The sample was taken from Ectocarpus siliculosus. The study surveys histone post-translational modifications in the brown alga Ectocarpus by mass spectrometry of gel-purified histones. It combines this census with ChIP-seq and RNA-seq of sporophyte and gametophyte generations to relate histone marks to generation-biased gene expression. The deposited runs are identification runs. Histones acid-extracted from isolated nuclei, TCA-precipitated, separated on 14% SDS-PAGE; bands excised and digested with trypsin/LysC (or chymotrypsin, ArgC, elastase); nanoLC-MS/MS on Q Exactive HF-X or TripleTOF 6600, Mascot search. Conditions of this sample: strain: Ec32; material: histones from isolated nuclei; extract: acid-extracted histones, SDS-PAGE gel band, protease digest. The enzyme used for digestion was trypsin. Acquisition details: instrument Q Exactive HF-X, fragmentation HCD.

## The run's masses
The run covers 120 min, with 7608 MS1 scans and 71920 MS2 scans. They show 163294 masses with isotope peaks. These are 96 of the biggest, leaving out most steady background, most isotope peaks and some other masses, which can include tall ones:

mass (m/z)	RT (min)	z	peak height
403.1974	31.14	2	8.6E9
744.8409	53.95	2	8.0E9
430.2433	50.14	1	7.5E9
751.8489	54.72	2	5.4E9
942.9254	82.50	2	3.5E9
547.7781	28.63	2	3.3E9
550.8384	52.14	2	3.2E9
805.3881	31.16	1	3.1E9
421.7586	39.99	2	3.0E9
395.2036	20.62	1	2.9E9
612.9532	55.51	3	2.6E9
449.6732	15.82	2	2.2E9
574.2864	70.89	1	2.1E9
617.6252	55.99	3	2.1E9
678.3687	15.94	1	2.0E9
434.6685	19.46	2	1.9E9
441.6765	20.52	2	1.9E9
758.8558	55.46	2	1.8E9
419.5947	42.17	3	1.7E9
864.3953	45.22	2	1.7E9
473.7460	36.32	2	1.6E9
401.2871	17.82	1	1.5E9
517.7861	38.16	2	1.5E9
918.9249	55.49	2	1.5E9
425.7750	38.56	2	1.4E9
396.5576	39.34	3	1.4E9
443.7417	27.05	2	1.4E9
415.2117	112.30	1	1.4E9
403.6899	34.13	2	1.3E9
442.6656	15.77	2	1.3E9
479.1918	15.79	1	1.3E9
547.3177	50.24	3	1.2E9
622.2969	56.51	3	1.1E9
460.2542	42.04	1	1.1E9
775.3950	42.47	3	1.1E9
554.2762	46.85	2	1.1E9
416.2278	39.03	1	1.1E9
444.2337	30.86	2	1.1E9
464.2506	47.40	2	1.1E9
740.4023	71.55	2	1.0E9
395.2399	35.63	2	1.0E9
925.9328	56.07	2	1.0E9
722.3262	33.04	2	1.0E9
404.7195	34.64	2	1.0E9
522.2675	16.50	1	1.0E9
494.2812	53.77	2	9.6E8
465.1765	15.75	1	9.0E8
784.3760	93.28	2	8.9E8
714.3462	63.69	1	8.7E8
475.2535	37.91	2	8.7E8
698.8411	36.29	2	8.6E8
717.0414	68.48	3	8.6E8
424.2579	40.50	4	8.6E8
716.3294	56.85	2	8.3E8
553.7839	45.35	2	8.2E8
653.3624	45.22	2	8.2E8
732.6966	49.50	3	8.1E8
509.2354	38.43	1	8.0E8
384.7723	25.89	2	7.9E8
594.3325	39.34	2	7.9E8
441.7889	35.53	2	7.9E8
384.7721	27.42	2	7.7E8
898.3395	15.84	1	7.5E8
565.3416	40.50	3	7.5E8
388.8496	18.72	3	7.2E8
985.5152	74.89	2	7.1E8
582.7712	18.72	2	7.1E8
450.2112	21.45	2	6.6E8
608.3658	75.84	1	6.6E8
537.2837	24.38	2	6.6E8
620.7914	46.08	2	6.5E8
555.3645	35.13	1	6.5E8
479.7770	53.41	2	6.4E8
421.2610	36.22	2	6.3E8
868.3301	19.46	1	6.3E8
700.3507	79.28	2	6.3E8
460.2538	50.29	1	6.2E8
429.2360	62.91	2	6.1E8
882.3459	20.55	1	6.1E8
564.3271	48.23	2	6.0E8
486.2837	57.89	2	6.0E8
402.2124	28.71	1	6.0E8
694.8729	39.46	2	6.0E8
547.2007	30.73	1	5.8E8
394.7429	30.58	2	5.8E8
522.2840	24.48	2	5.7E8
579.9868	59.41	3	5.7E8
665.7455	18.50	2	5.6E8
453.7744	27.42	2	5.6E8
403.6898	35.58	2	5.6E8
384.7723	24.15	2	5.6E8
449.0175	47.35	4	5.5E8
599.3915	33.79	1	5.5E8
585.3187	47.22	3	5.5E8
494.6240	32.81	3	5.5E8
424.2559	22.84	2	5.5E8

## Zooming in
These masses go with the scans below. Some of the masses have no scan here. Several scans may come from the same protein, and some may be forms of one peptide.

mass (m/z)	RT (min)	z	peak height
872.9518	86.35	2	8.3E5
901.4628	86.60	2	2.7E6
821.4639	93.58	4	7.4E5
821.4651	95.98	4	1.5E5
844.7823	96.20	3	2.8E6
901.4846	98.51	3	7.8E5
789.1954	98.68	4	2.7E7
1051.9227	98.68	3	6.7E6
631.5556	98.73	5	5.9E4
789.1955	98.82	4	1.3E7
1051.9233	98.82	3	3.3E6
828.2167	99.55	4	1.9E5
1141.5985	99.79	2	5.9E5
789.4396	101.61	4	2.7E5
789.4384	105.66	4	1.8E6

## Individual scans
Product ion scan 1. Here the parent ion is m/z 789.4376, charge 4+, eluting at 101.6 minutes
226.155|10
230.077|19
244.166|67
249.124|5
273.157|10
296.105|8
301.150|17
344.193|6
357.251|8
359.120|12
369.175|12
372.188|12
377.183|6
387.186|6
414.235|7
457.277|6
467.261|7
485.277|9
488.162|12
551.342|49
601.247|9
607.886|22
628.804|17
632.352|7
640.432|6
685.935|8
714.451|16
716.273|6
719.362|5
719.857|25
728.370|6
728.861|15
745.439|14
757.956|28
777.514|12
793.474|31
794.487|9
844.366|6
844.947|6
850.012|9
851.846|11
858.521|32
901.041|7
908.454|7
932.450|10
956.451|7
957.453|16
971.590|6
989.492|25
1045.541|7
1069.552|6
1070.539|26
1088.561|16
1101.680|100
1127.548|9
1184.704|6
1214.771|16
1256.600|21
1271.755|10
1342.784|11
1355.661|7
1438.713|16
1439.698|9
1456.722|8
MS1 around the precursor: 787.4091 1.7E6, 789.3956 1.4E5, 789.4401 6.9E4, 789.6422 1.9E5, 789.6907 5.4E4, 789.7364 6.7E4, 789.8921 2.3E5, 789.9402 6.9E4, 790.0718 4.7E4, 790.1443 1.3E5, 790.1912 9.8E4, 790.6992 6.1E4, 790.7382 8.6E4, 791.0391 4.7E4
Best hit: NDEELN[Deamidated]KLLGEVTIASGGVLPNIHAVLLPK
Match probability: 99%
From: Histone H2A (Esi_0442_0017, D7G193)
Fragment annotation: 244.166 -> y(2), 357.251 -> y(3), 640.432 -> y(6), 1101.680 -> y(10), 551.342 -> y(10)++, 1214.771 -> y(11), 607.886 -> y(11)++, 685.935 -> y(13)++, 757.956 -> y(15)++, 793.474 -> y(16)++, 850.012 -> y(17)++, 230.077 -> b(2), 359.120 -> b(3), 488.162 -> b(4), 601.247 -> b(5), 716.273 -> b(6), 844.366 -> b(7), 957.453 -> b(8), 1070.539 -> b(9), 1127.548 -> b(10), 1256.600 -> b(11), 628.804 -> b(11)++, 1355.661 -> b(12), 1456.722 -> b(13), 728.861 -> b(13)++, 226.155 -> y(2)-H2O, 1438.713 -> b(13)-H2O, 1439.698 -> b(13)-NH3, 719.857 -> b(13)-H2O++, 301.150 -> internal SGGV, 387.186 -> internal GEVT, 632.352 -> internal PNIHAV

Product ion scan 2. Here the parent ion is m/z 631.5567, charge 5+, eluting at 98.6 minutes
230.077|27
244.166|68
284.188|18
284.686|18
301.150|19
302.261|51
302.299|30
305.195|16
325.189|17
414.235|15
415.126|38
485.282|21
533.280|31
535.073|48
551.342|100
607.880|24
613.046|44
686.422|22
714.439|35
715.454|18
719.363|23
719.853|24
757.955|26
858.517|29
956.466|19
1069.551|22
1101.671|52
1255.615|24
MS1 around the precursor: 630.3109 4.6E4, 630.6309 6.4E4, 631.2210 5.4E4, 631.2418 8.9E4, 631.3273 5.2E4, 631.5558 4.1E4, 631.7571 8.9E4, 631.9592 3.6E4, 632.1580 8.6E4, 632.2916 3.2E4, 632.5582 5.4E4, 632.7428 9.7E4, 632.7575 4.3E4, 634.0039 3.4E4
Relative to scan 1, this peptide measures about 0.97 Da lighter. Recurring here: that scan's b(2), y(2), y(10), y(10)++, y(11)++ and y(15)++. Moved by the same mass: scan 1's b(8) to 956.466, b(9) to 1069.551, b(11) to 1255.615.
Best hit: NDEELNKLLGEVTIASGGVLPNIHAVLLPK
Match probability: 90%
From: Histone H2A (Esi_0442_0017, D7G193)
Fragment annotation: 244.166 -> y(2), 1101.671 -> y(10), 551.342 -> y(10)++, 607.880 -> y(11)++, 714.439 -> y(14)++, 757.955 -> y(15)++, 230.077 -> b(2), 956.466 -> b(8), 1069.551 -> b(9), 1255.615 -> b(11), 719.363 -> b(13)-H2O++, 719.853 -> b(13)-NH3++, 301.150 -> internal SGGV, 325.189 -> internal LPN, 533.280 -> internal PNIHA

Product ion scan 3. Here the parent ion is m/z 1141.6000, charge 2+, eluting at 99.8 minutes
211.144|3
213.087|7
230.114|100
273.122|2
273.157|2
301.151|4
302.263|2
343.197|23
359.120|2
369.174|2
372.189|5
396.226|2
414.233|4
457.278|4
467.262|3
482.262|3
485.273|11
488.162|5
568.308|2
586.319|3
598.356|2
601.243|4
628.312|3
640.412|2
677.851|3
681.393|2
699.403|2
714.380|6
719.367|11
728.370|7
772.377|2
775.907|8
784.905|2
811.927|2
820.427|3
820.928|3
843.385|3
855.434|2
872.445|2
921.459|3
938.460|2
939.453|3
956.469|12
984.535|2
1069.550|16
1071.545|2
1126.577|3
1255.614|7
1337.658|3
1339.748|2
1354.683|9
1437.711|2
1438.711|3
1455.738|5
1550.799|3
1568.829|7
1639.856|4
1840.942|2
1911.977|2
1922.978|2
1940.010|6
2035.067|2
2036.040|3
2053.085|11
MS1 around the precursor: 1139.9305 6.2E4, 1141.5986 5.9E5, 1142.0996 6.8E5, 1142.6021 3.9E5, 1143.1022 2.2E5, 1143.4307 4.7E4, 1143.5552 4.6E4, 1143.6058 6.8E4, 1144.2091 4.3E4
Relative to scan 2, this peptide measures about 871.56 Da lighter. The peaks in common include scan 2's b(8), b(9) and b(11). Moved by the same mass: scan 2's y(10) to 230.114 (y(2) here).
Best hit: NDEELNKLLGEVTIASGGVLPN
Match probability: 98%
From: Histone H2A (Esi_0442_0017, D7G193)
Fragment annotation: 230.114 -> y(2), 343.197 -> y(3), 714.380 -> y(8), 359.120 -> b(3), 488.162 -> b(4), 601.243 -> b(5), 843.385 -> b(7), 956.469 -> b(8), 1069.550 -> b(9), 1126.577 -> b(10), 1255.614 -> b(11), 628.312 -> b(11)++, 1354.683 -> b(12), 677.851 -> b(12)++, 1455.738 -> b(13), 728.370 -> b(13)++, 1568.829 -> b(14), 784.905 -> b(14)++, 1639.856 -> b(15), 820.427 -> b(15)++, 1840.942 -> b(18), 1940.010 -> b(19), 2053.085 -> b(20), 213.087 -> y(2)-NH3, 482.262 -> y(5)-NH3, 938.460 -> b(8)-H2O, 939.453 -> b(8)-NH3, 1337.658 -> b(12)-NH3, 1437.711 -> b(13)-H2O, 1438.711 -> b(13)-NH3, 719.367 -> b(13)-H2O++, 1550.799 -> b(14)-H2O, 775.907 -> b(14)-H2O++, 811.927 -> b(15)-NH3++, 855.434 -> b(16)-NH3++, 1922.978 -> b(19)-NH3, 2035.067 -> b(20)-H2O, 2036.040 -> b(20)-NH3, 211.144 -> internal LP, 273.122 -> internal ASGG, 301.151 -> internal SGGV, 485.273 -> internal ELNK, 820.928 -> b(15)++ isotope

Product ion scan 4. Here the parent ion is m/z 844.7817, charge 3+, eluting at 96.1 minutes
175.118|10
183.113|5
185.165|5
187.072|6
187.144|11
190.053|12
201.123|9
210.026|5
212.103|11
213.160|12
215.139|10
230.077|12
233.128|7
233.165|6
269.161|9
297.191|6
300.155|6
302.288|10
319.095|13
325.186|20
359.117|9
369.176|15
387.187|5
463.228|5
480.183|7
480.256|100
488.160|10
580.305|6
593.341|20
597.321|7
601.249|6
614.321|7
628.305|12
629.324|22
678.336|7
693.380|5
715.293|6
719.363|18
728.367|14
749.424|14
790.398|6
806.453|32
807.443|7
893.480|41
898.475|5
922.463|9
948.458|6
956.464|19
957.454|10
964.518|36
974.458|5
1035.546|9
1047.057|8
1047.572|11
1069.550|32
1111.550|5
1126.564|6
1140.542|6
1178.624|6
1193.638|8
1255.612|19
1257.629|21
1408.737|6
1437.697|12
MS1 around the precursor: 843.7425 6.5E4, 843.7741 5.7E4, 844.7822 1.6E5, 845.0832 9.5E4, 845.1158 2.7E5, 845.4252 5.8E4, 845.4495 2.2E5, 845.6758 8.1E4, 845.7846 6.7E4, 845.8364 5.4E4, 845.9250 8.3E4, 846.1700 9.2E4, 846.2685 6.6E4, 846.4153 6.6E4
Against scan 3, this peptide measures about 250.14 Da heavier. Shared peaks include scan 3's b(4), b(5), b(8), b(9), b(10), b(11), b(11)++ and b(13)++. Shifted by that mass: that scan's y(2) to 480.256 (y(4) here), y(3) to 593.341 (y(5) here), y(8) to 964.518 (y(10) here).
Best hit: NDEELNKLLGEVTIASGGVLPNIH
Match probability: 99%
From: Histone H2A (Esi_0442_0017, D7G193)
Fragment annotation: 269.161 -> y(2), 480.256 -> y(4), 593.341 -> y(5), 749.424 -> y(7), 806.453 -> y(8), 893.480 -> y(9), 964.518 -> y(10), 230.077 -> b(2), 359.117 -> b(3), 488.160 -> b(4), 601.249 -> b(5), 715.293 -> b(6), 956.464 -> b(8), 1069.550 -> b(9), 1126.564 -> b(10), 1255.612 -> b(11), 628.305 -> b(11)++, 728.367 -> b(13)++, 463.228 -> y(4)-NH3, 1437.697 -> b(13)-H2O, 719.363 -> b(13)-H2O++, 183.113 -> internal VT-H2O, 185.165 -> internal VL-CO, 187.072 -> internal GE, 187.144 -> internal TI-CO, 201.123 -> internal VT, 212.103 -> internal PN, 213.160 -> internal VL, 215.139 -> internal TI, 300.155 -> internal LGE, 325.186 -> internal LPN, 387.187 -> internal GEVT

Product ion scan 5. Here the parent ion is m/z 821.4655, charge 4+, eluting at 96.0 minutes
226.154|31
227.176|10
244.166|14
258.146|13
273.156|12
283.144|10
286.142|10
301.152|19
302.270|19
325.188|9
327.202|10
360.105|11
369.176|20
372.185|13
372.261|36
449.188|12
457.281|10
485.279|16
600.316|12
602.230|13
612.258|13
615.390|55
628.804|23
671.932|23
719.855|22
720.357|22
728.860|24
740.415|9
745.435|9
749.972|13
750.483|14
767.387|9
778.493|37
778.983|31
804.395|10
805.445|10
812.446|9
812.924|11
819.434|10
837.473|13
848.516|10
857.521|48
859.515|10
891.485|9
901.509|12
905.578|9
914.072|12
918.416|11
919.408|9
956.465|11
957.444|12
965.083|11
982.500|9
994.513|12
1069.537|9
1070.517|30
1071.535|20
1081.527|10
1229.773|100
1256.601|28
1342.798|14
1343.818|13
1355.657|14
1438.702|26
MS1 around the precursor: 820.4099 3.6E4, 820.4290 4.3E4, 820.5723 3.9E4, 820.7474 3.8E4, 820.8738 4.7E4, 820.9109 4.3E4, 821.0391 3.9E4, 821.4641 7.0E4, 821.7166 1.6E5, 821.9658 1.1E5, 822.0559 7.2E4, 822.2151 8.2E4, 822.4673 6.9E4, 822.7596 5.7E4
Against scan 1, this peptide measures about 128.11 Da heavier. Shared peaks include scan 1's b(8), b(11), b(11)++, b(12) and b(13)++. Shifted by that mass, divided by the ion's charge: that scan's y(10) to 1229.773 (y(11) here), y(10)++ to 615.390 (y(11)++ here), y(11)++ to 671.932 (y(12)++ here), y(16)++ to 857.521 (y(17)++ here), y(17)++ to 914.072 (y(18)++ here).
Best hit: N[Deamidated]DEELNKLLGEVTIASGGVLPNIHAVLLPKK
Match probability: 85%
From: Histone H2A (Esi_0442_0017, D7G193)
Fragment annotation: 372.261 -> y(3), 905.578 -> y(8), 1229.773 -> y(11), 615.390 -> y(11)++, 671.932 -> y(12)++, 749.972 -> y(14)++, 778.493 -> y(15)++, 857.521 -> y(17)++, 914.072 -> y(18)++, 360.105 -> b(3), 602.230 -> b(5), 957.444 -> b(8), 1256.601 -> b(11), 628.804 -> b(11)++, 1355.657 -> b(12), 728.860 -> b(13)++, 848.516 -> y(17)-H2O++, 1438.702 -> b(13)-H2O, 719.855 -> b(13)-H2O++, 720.357 -> b(13)-NH3++, 226.154 -> internal PK, 227.176 -> internal LL, 286.142 -> internal GEV, 301.152 -> internal SGGV, 325.188 -> internal LPN, 327.202 -> internal GGVL

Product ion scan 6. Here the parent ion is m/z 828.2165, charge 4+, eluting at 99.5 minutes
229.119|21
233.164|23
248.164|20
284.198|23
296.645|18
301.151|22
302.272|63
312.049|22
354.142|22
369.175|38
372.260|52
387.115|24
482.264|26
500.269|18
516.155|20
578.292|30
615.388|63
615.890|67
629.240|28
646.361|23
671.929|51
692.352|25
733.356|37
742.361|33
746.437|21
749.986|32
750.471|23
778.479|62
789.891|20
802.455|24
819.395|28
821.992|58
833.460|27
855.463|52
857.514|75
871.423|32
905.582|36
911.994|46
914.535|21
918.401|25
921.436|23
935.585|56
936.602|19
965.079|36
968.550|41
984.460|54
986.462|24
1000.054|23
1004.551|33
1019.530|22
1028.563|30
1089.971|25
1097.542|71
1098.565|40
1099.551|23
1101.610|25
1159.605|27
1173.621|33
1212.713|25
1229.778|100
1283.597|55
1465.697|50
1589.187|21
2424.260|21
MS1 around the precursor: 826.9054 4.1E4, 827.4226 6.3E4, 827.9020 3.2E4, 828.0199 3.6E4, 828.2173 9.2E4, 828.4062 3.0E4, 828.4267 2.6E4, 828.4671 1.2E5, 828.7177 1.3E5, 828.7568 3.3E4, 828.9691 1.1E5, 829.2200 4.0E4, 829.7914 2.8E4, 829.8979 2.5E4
Best hit: [Formyl]-NDEELNKLLGEVTIASGGVLPNIHAVLLPKK
Match probability: 50%
From: Histone H2A (Esi_0442_0017, D7G193), if the peptide is right
Fragment annotation: 372.260 -> y(3), 905.582 -> y(8), 1229.778 -> y(11), 615.388 -> y(11)++, 671.929 -> y(12)++, 749.986 -> y(14)++, 778.479 -> y(15)++, 821.992 -> y(16)++, 857.514 -> y(17)++, 387.115 -> b(3), 516.155 -> b(4), 629.240 -> b(5), 984.460 -> b(8), 1097.542 -> b(9), 1283.597 -> b(11), 742.361 -> b(13)++, 1465.697 -> b(13)-H2O, 733.356 -> b(13)-H2O++, 789.891 -> b(14)-H2O++, 229.119 -> internal EV, 284.198 -> internal LLG, 301.151 -> internal SGGV, 615.890 -> y(11)++ isotope

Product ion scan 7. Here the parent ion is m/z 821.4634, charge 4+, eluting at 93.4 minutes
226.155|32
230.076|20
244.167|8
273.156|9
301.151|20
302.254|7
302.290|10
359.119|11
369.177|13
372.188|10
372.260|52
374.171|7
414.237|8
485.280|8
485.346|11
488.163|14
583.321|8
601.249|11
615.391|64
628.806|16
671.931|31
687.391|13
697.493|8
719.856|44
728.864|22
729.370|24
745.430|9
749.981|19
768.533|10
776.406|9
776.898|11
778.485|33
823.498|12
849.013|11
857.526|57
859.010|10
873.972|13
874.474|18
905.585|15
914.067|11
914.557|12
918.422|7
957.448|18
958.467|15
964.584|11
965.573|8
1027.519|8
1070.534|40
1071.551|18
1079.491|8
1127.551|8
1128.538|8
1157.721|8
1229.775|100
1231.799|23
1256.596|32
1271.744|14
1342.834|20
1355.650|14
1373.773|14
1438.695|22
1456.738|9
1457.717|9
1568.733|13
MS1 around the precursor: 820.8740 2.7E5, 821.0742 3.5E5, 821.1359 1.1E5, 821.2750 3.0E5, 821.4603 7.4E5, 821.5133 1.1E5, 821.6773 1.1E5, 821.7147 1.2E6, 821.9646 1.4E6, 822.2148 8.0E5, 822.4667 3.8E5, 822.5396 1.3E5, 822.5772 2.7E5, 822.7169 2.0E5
Same precursor as scan 5, but 3 min earlier. A modification may sit on another residue here, which would move the fragments between the two sites. Recurring here: scan 5's y(8), y(11), y(11)++, y(12)++, y(14)++, y(15)++, y(17)++ and y(18)++.
Best hit: NDEELN[Deamidated]KLLGEVTIASGGVLPNIHAVLLPKK
Match probability: 95%
From: Histone H2A (Esi_0442_0017, D7G193)
Fragment annotation: 372.260 -> y(3), 485.346 -> y(4), 697.493 -> y(6), 768.533 -> y(7), 905.585 -> y(8), 1229.775 -> y(11), 615.391 -> y(11)++, 1342.834 -> y(12), 671.931 -> y(12)++, 749.981 -> y(14)++, 778.485 -> y(15)++, 857.526 -> y(17)++, 914.067 -> y(18)++, 964.584 -> y(19)++, 230.076 -> b(2), 359.119 -> b(3), 488.163 -> b(4), 601.249 -> b(5), 957.448 -> b(8), 1070.534 -> b(9), 1127.551 -> b(10), 1256.596 -> b(11), 628.806 -> b(11)++, 1355.650 -> b(12), 1456.738 -> b(13), 728.864 -> b(13)++, 1027.519 -> b(20)++, 849.013 -> y(17)-NH3++, 1438.695 -> b(13)-H2O, 719.856 -> b(13)-H2O++, 776.406 -> b(14)-H2O++, 776.898 -> b(14)-NH3++, 226.155 -> internal PK, 301.151 -> internal SGGV, 729.370 -> b(13)++ isotope

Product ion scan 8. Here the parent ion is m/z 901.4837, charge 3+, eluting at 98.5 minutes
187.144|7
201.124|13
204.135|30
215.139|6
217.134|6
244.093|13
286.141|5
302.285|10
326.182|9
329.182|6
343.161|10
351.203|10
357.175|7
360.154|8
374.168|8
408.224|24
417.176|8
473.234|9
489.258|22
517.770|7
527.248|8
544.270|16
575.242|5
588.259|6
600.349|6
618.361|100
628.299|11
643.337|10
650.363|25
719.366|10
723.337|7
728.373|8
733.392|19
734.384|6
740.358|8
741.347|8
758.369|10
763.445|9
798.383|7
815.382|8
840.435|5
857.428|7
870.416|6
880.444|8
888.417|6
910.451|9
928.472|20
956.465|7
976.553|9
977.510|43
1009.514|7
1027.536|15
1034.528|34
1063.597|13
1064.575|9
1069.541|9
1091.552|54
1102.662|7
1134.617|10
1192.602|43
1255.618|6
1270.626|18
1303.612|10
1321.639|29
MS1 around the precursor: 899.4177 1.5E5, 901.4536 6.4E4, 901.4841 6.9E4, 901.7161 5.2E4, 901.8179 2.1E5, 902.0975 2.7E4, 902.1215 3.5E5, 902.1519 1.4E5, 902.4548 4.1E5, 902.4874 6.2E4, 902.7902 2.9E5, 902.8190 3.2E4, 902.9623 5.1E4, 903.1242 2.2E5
Against scan 4, the neutral mass is about 170.11 Da heavier. Shared peaks include that scan's b(8), b(9), b(11) and b(13)++. Moved by the same mass: scan 4's y(4) to 650.363 (y(6) here), y(5) to 763.445 (y(7) here), y(8) to 976.553 (y(10) here), y(9) to 1063.597 (y(11) here), y(10) to 1134.617 (y(12) here).
Best hit: NDEELNKLLGEVTIASGGVLPNIHAV
Match probability: 90%
From: Histone H2A (Esi_0442_0017, D7G193)
Fragment annotation: 326.182 -> y(3), 650.363 -> y(6), 763.445 -> y(7), 976.553 -> y(10), 1063.597 -> y(11), 1134.617 -> y(12), 956.465 -> b(8), 1069.541 -> b(9), 1255.618 -> b(11), 728.373 -> b(13)++, 719.366 -> b(13)-H2O++, 928.472 -> a(8)

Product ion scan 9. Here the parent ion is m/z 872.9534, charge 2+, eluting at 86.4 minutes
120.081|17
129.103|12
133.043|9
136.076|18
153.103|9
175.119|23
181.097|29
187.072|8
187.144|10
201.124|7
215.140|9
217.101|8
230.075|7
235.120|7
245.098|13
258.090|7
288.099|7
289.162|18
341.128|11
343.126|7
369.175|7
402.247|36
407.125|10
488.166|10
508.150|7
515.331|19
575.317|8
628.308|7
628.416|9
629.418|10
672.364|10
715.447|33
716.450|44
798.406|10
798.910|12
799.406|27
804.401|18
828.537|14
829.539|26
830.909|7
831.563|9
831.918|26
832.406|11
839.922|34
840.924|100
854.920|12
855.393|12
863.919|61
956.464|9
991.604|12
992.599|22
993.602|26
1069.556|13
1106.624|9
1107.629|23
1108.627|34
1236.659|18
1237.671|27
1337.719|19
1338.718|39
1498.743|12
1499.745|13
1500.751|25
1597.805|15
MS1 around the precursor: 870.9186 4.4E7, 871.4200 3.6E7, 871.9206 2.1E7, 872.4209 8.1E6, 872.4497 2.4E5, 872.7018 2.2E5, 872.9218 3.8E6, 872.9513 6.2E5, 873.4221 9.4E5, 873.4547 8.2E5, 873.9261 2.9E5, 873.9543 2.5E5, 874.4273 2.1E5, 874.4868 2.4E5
Best hit: NDEELNKLLGEVTIAS
Match probability: 40%
From: Histone H2A (Esi_0442_0017, D7G193), if the peptide is right
Fragment annotation: 230.075 -> b(2), 488.166 -> b(4), 956.464 -> b(8), 1069.556 -> b(9), 628.308 -> b(11)++

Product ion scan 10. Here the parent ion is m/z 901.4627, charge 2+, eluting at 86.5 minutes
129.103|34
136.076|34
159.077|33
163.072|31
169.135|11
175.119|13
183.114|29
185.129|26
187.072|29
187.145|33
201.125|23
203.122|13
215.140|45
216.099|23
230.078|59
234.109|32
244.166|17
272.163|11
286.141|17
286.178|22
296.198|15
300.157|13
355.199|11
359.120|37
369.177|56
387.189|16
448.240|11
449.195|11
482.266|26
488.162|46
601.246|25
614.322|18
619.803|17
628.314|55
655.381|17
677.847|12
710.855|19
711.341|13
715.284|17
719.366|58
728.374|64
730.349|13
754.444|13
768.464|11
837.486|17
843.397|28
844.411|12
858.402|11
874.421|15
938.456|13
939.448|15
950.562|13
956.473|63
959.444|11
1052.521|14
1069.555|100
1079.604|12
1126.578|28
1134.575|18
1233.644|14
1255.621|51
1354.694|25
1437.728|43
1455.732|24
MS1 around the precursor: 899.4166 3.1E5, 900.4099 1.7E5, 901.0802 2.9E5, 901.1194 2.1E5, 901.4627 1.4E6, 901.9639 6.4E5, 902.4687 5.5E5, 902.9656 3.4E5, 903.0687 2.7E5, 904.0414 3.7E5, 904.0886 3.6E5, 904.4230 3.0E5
Relative to scan 3, the neutral mass is about 480.27 Da lighter. Shared peaks include that scan's b(9), b(10), b(11), b(11)++, b(12), b(12)++, b(13) and b(13)++. Moved by the same mass: scan 3's y(8) to 234.109 (y(3) here).
Best hit: NDEELNKLLGEVTIASG
Match probability: 99%
From: Histone H2A (Esi_0442_0017, D7G193)
Fragment annotation: 163.072 -> y(2), 234.109 -> y(3), 448.240 -> y(5), 230.078 -> b(2), 359.120 -> b(3), 488.162 -> b(4), 601.246 -> b(5), 715.284 -> b(6), 843.397 -> b(7), 956.473 -> b(8), 1069.555 -> b(9), 1126.578 -> b(10), 1255.621 -> b(11), 628.314 -> b(11)++, 1354.694 -> b(12), 677.847 -> b(12)++, 1455.732 -> b(13), 728.374 -> b(13)++, 216.099 -> y(3)-H2O, 938.456 -> b(8)-H2O, 939.448 -> b(8)-NH3, 1052.521 -> b(9)-NH3, 619.803 -> b(11)-NH3++, 1437.728 -> b(13)-H2O, 719.366 -> b(13)-H2O++, 159.077 -> internal AS, 183.114 -> internal VT-H2O, 185.129 -> internal IA, 187.072 -> internal GE, 187.145 -> internal TI-CO, 201.125 -> internal VT, 215.140 -> internal TI, 272.163 -> internal IAS, 286.141 -> internal GEV, 286.178 -> internal TIA, 300.157 -> internal LGE, 387.189 -> internal GEVT

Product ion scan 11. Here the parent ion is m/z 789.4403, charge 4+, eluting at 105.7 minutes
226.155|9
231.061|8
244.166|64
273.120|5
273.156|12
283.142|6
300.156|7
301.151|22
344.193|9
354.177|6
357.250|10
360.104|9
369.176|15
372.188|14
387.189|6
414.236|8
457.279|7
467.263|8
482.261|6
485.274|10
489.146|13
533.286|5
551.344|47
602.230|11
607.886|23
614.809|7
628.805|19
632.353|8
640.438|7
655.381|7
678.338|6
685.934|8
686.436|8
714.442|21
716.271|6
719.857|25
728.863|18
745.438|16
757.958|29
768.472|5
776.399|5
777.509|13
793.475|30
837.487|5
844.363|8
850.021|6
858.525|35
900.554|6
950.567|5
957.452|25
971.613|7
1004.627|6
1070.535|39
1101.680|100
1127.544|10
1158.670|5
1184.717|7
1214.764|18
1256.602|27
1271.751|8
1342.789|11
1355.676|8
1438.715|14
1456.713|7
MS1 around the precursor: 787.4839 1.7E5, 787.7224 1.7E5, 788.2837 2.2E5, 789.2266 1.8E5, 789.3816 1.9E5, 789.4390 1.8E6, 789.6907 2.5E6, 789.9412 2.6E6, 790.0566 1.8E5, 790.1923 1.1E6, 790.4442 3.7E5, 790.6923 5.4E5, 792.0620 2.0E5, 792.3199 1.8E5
Same precursor as scan 1, but 4 min later. A modification may sit on another residue here, which would move the fragments between the two sites. The peaks in common include that scan's y(10), y(10)++, y(11), y(11)++, y(13)++, y(15)++, y(16)++ and y(17)++.
Best hit: N[Deamidated]DEELNKLLGEVTIASGGVLPNIHAVLLPK
Match probability: 98%
From: Histone H2A (Esi_0442_0017, D7G193)
Fragment annotation: 244.166 -> y(2), 357.250 -> y(3), 640.438 -> y(6), 1004.627 -> y(9), 1101.680 -> y(10), 551.344 -> y(10)++, 1214.764 -> y(11), 607.886 -> y(11)++, 685.934 -> y(13)++, 714.442 -> y(14)++, 757.958 -> y(15)++, 793.475 -> y(16)++, 850.021 -> y(17)++, 231.061 -> b(2), 360.104 -> b(3), 489.146 -> b(4), 602.230 -> b(5), 716.271 -> b(6), 844.363 -> b(7), 957.452 -> b(8), 1070.535 -> b(9), 1256.602 -> b(11), 628.805 -> b(11)++, 1355.676 -> b(12), 678.338 -> b(12)++, 1456.713 -> b(13), 728.863 -> b(13)++, 226.155 -> y(2)-H2O, 1438.715 -> b(13)-H2O, 719.857 -> b(13)-H2O++, 776.399 -> b(14)-H2O++, 273.120 -> internal ASGG, 300.156 -> internal LGE, 301.151 -> internal SGGV, 387.189 -> internal GEVT, 485.274 -> internal ELNK, 533.286 -> internal PNIHA, 632.353 -> internal PNIHAV, 686.436 -> y(13)++ isotope

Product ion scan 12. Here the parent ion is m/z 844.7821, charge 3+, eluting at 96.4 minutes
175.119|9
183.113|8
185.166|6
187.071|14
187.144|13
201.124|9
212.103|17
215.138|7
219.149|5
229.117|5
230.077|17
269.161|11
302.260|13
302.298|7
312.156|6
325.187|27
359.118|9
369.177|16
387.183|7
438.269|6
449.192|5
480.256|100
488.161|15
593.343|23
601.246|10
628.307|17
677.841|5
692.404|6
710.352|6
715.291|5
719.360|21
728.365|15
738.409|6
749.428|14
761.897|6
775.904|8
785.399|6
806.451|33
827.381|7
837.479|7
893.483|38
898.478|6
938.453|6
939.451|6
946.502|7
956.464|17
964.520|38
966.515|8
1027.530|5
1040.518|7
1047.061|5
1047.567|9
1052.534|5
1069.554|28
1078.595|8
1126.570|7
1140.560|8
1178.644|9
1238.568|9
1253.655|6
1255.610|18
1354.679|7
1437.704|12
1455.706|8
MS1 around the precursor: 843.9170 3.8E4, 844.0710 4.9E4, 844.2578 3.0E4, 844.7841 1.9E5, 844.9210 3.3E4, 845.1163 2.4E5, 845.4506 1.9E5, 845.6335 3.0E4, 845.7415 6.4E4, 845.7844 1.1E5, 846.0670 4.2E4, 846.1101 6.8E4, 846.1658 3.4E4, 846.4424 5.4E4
The same precursor as scan 4 and at about the same time. Recurring here: that scan's b(13)++, y(2), y(4), y(5), y(7), y(8), y(9) and y(10).
Best hit: NDEELNKLLGEVTIASGGVLPNIH
Match probability: 99%
From: Histone H2A (Esi_0442_0017, D7G193)
Fragment annotation: 269.161 -> y(2), 480.256 -> y(4), 593.343 -> y(5), 692.404 -> y(6), 749.428 -> y(7), 806.451 -> y(8), 893.483 -> y(9), 964.520 -> y(10), 1178.644 -> y(12), 230.077 -> b(2), 359.118 -> b(3), 488.161 -> b(4), 601.246 -> b(5), 715.291 -> b(6), 956.464 -> b(8), 1069.554 -> b(9), 1126.570 -> b(10), 1255.610 -> b(11), 628.307 -> b(11)++, 1354.679 -> b(12), 677.841 -> b(12)++, 1455.706 -> b(13), 728.365 -> b(13)++, 946.502 -> y(10)-H2O, 1078.595 -> y(21)-H2O++, 938.453 -> b(8)-H2O, 939.451 -> b(8)-NH3, 1052.534 -> b(9)-NH3, 1238.568 -> b(11)-NH3, 1437.704 -> b(13)-H2O, 719.360 -> b(13)-H2O++, 775.904 -> b(14)-H2O++, 183.113 -> internal VT-H2O, 187.071 -> internal GE, 187.144 -> internal TI-CO, 201.124 -> internal VT, 212.103 -> internal PN, 215.138 -> internal TI, 229.117 -> internal EV, 325.187 -> internal LPN, 387.183 -> internal GEVT, 438.269 -> internal LPNI

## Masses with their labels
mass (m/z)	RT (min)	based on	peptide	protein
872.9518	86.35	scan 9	NDEELNKLLGEVTIAS (only a guess)	Histone H2A (D7G193), if the peptide is right
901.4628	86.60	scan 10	NDEELNKLLGEVTIASG	Histone H2A (D7G193)
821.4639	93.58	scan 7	NDEELN[Deamidated]KLLGEVTIASGGVLPNIHAVLLPKK	Histone H2A (D7G193)
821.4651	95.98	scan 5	N[Deamidated]DEELNKLLGEVTIASGGVLPNIHAVLLPKK	Histone H2A (D7G193)
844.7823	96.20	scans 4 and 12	NDEELNKLLGEVTIASGGVLPNIH	Histone H2A (D7G193)
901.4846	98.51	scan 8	NDEELNKLLGEVTIASGGVLPNIHAV	Histone H2A (D7G193)
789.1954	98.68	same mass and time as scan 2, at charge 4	NDEELNKLLGEVTIASGGVLPNIHAVLLPK	Histone H2A (D7G193)
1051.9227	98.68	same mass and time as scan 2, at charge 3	NDEELNKLLGEVTIASGGVLPNIHAVLLPK	Histone H2A (D7G193)
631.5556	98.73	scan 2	NDEELNKLLGEVTIASGGVLPNIHAVLLPK	Histone H2A (D7G193)
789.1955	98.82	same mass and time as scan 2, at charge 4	NDEELNKLLGEVTIASGGVLPNIHAVLLPK	Histone H2A (D7G193)
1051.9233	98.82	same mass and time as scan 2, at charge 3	NDEELNKLLGEVTIASGGVLPNIHAVLLPK	Histone H2A (D7G193)
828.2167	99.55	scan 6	[Formyl]-NDEELNKLLGEVTIASGGVLPNIHAVLLPKK (only a guess)	Histone H2A (D7G193), if the peptide is right
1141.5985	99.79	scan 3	NDEELNKLLGEVTIASGGVLPN	Histone H2A (D7G193)
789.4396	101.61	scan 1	NDEELN[Deamidated]KLLGEVTIASGGVLPNIHAVLLPK	Histone H2A (D7G193)
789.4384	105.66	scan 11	N[Deamidated]DEELNKLLGEVTIASGGVLPNIHAVLLPK	Histone H2A (D7G193)

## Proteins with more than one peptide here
- Scans 1, 2, 3, 4, 5, 7, 8, 10, 11 and 12: 6 peptides of Histone H2A (Esi_0442_0017, D7G193). These scans cover residues 133-163 of its 176 residues. Scans 6 and 9 may belong here too.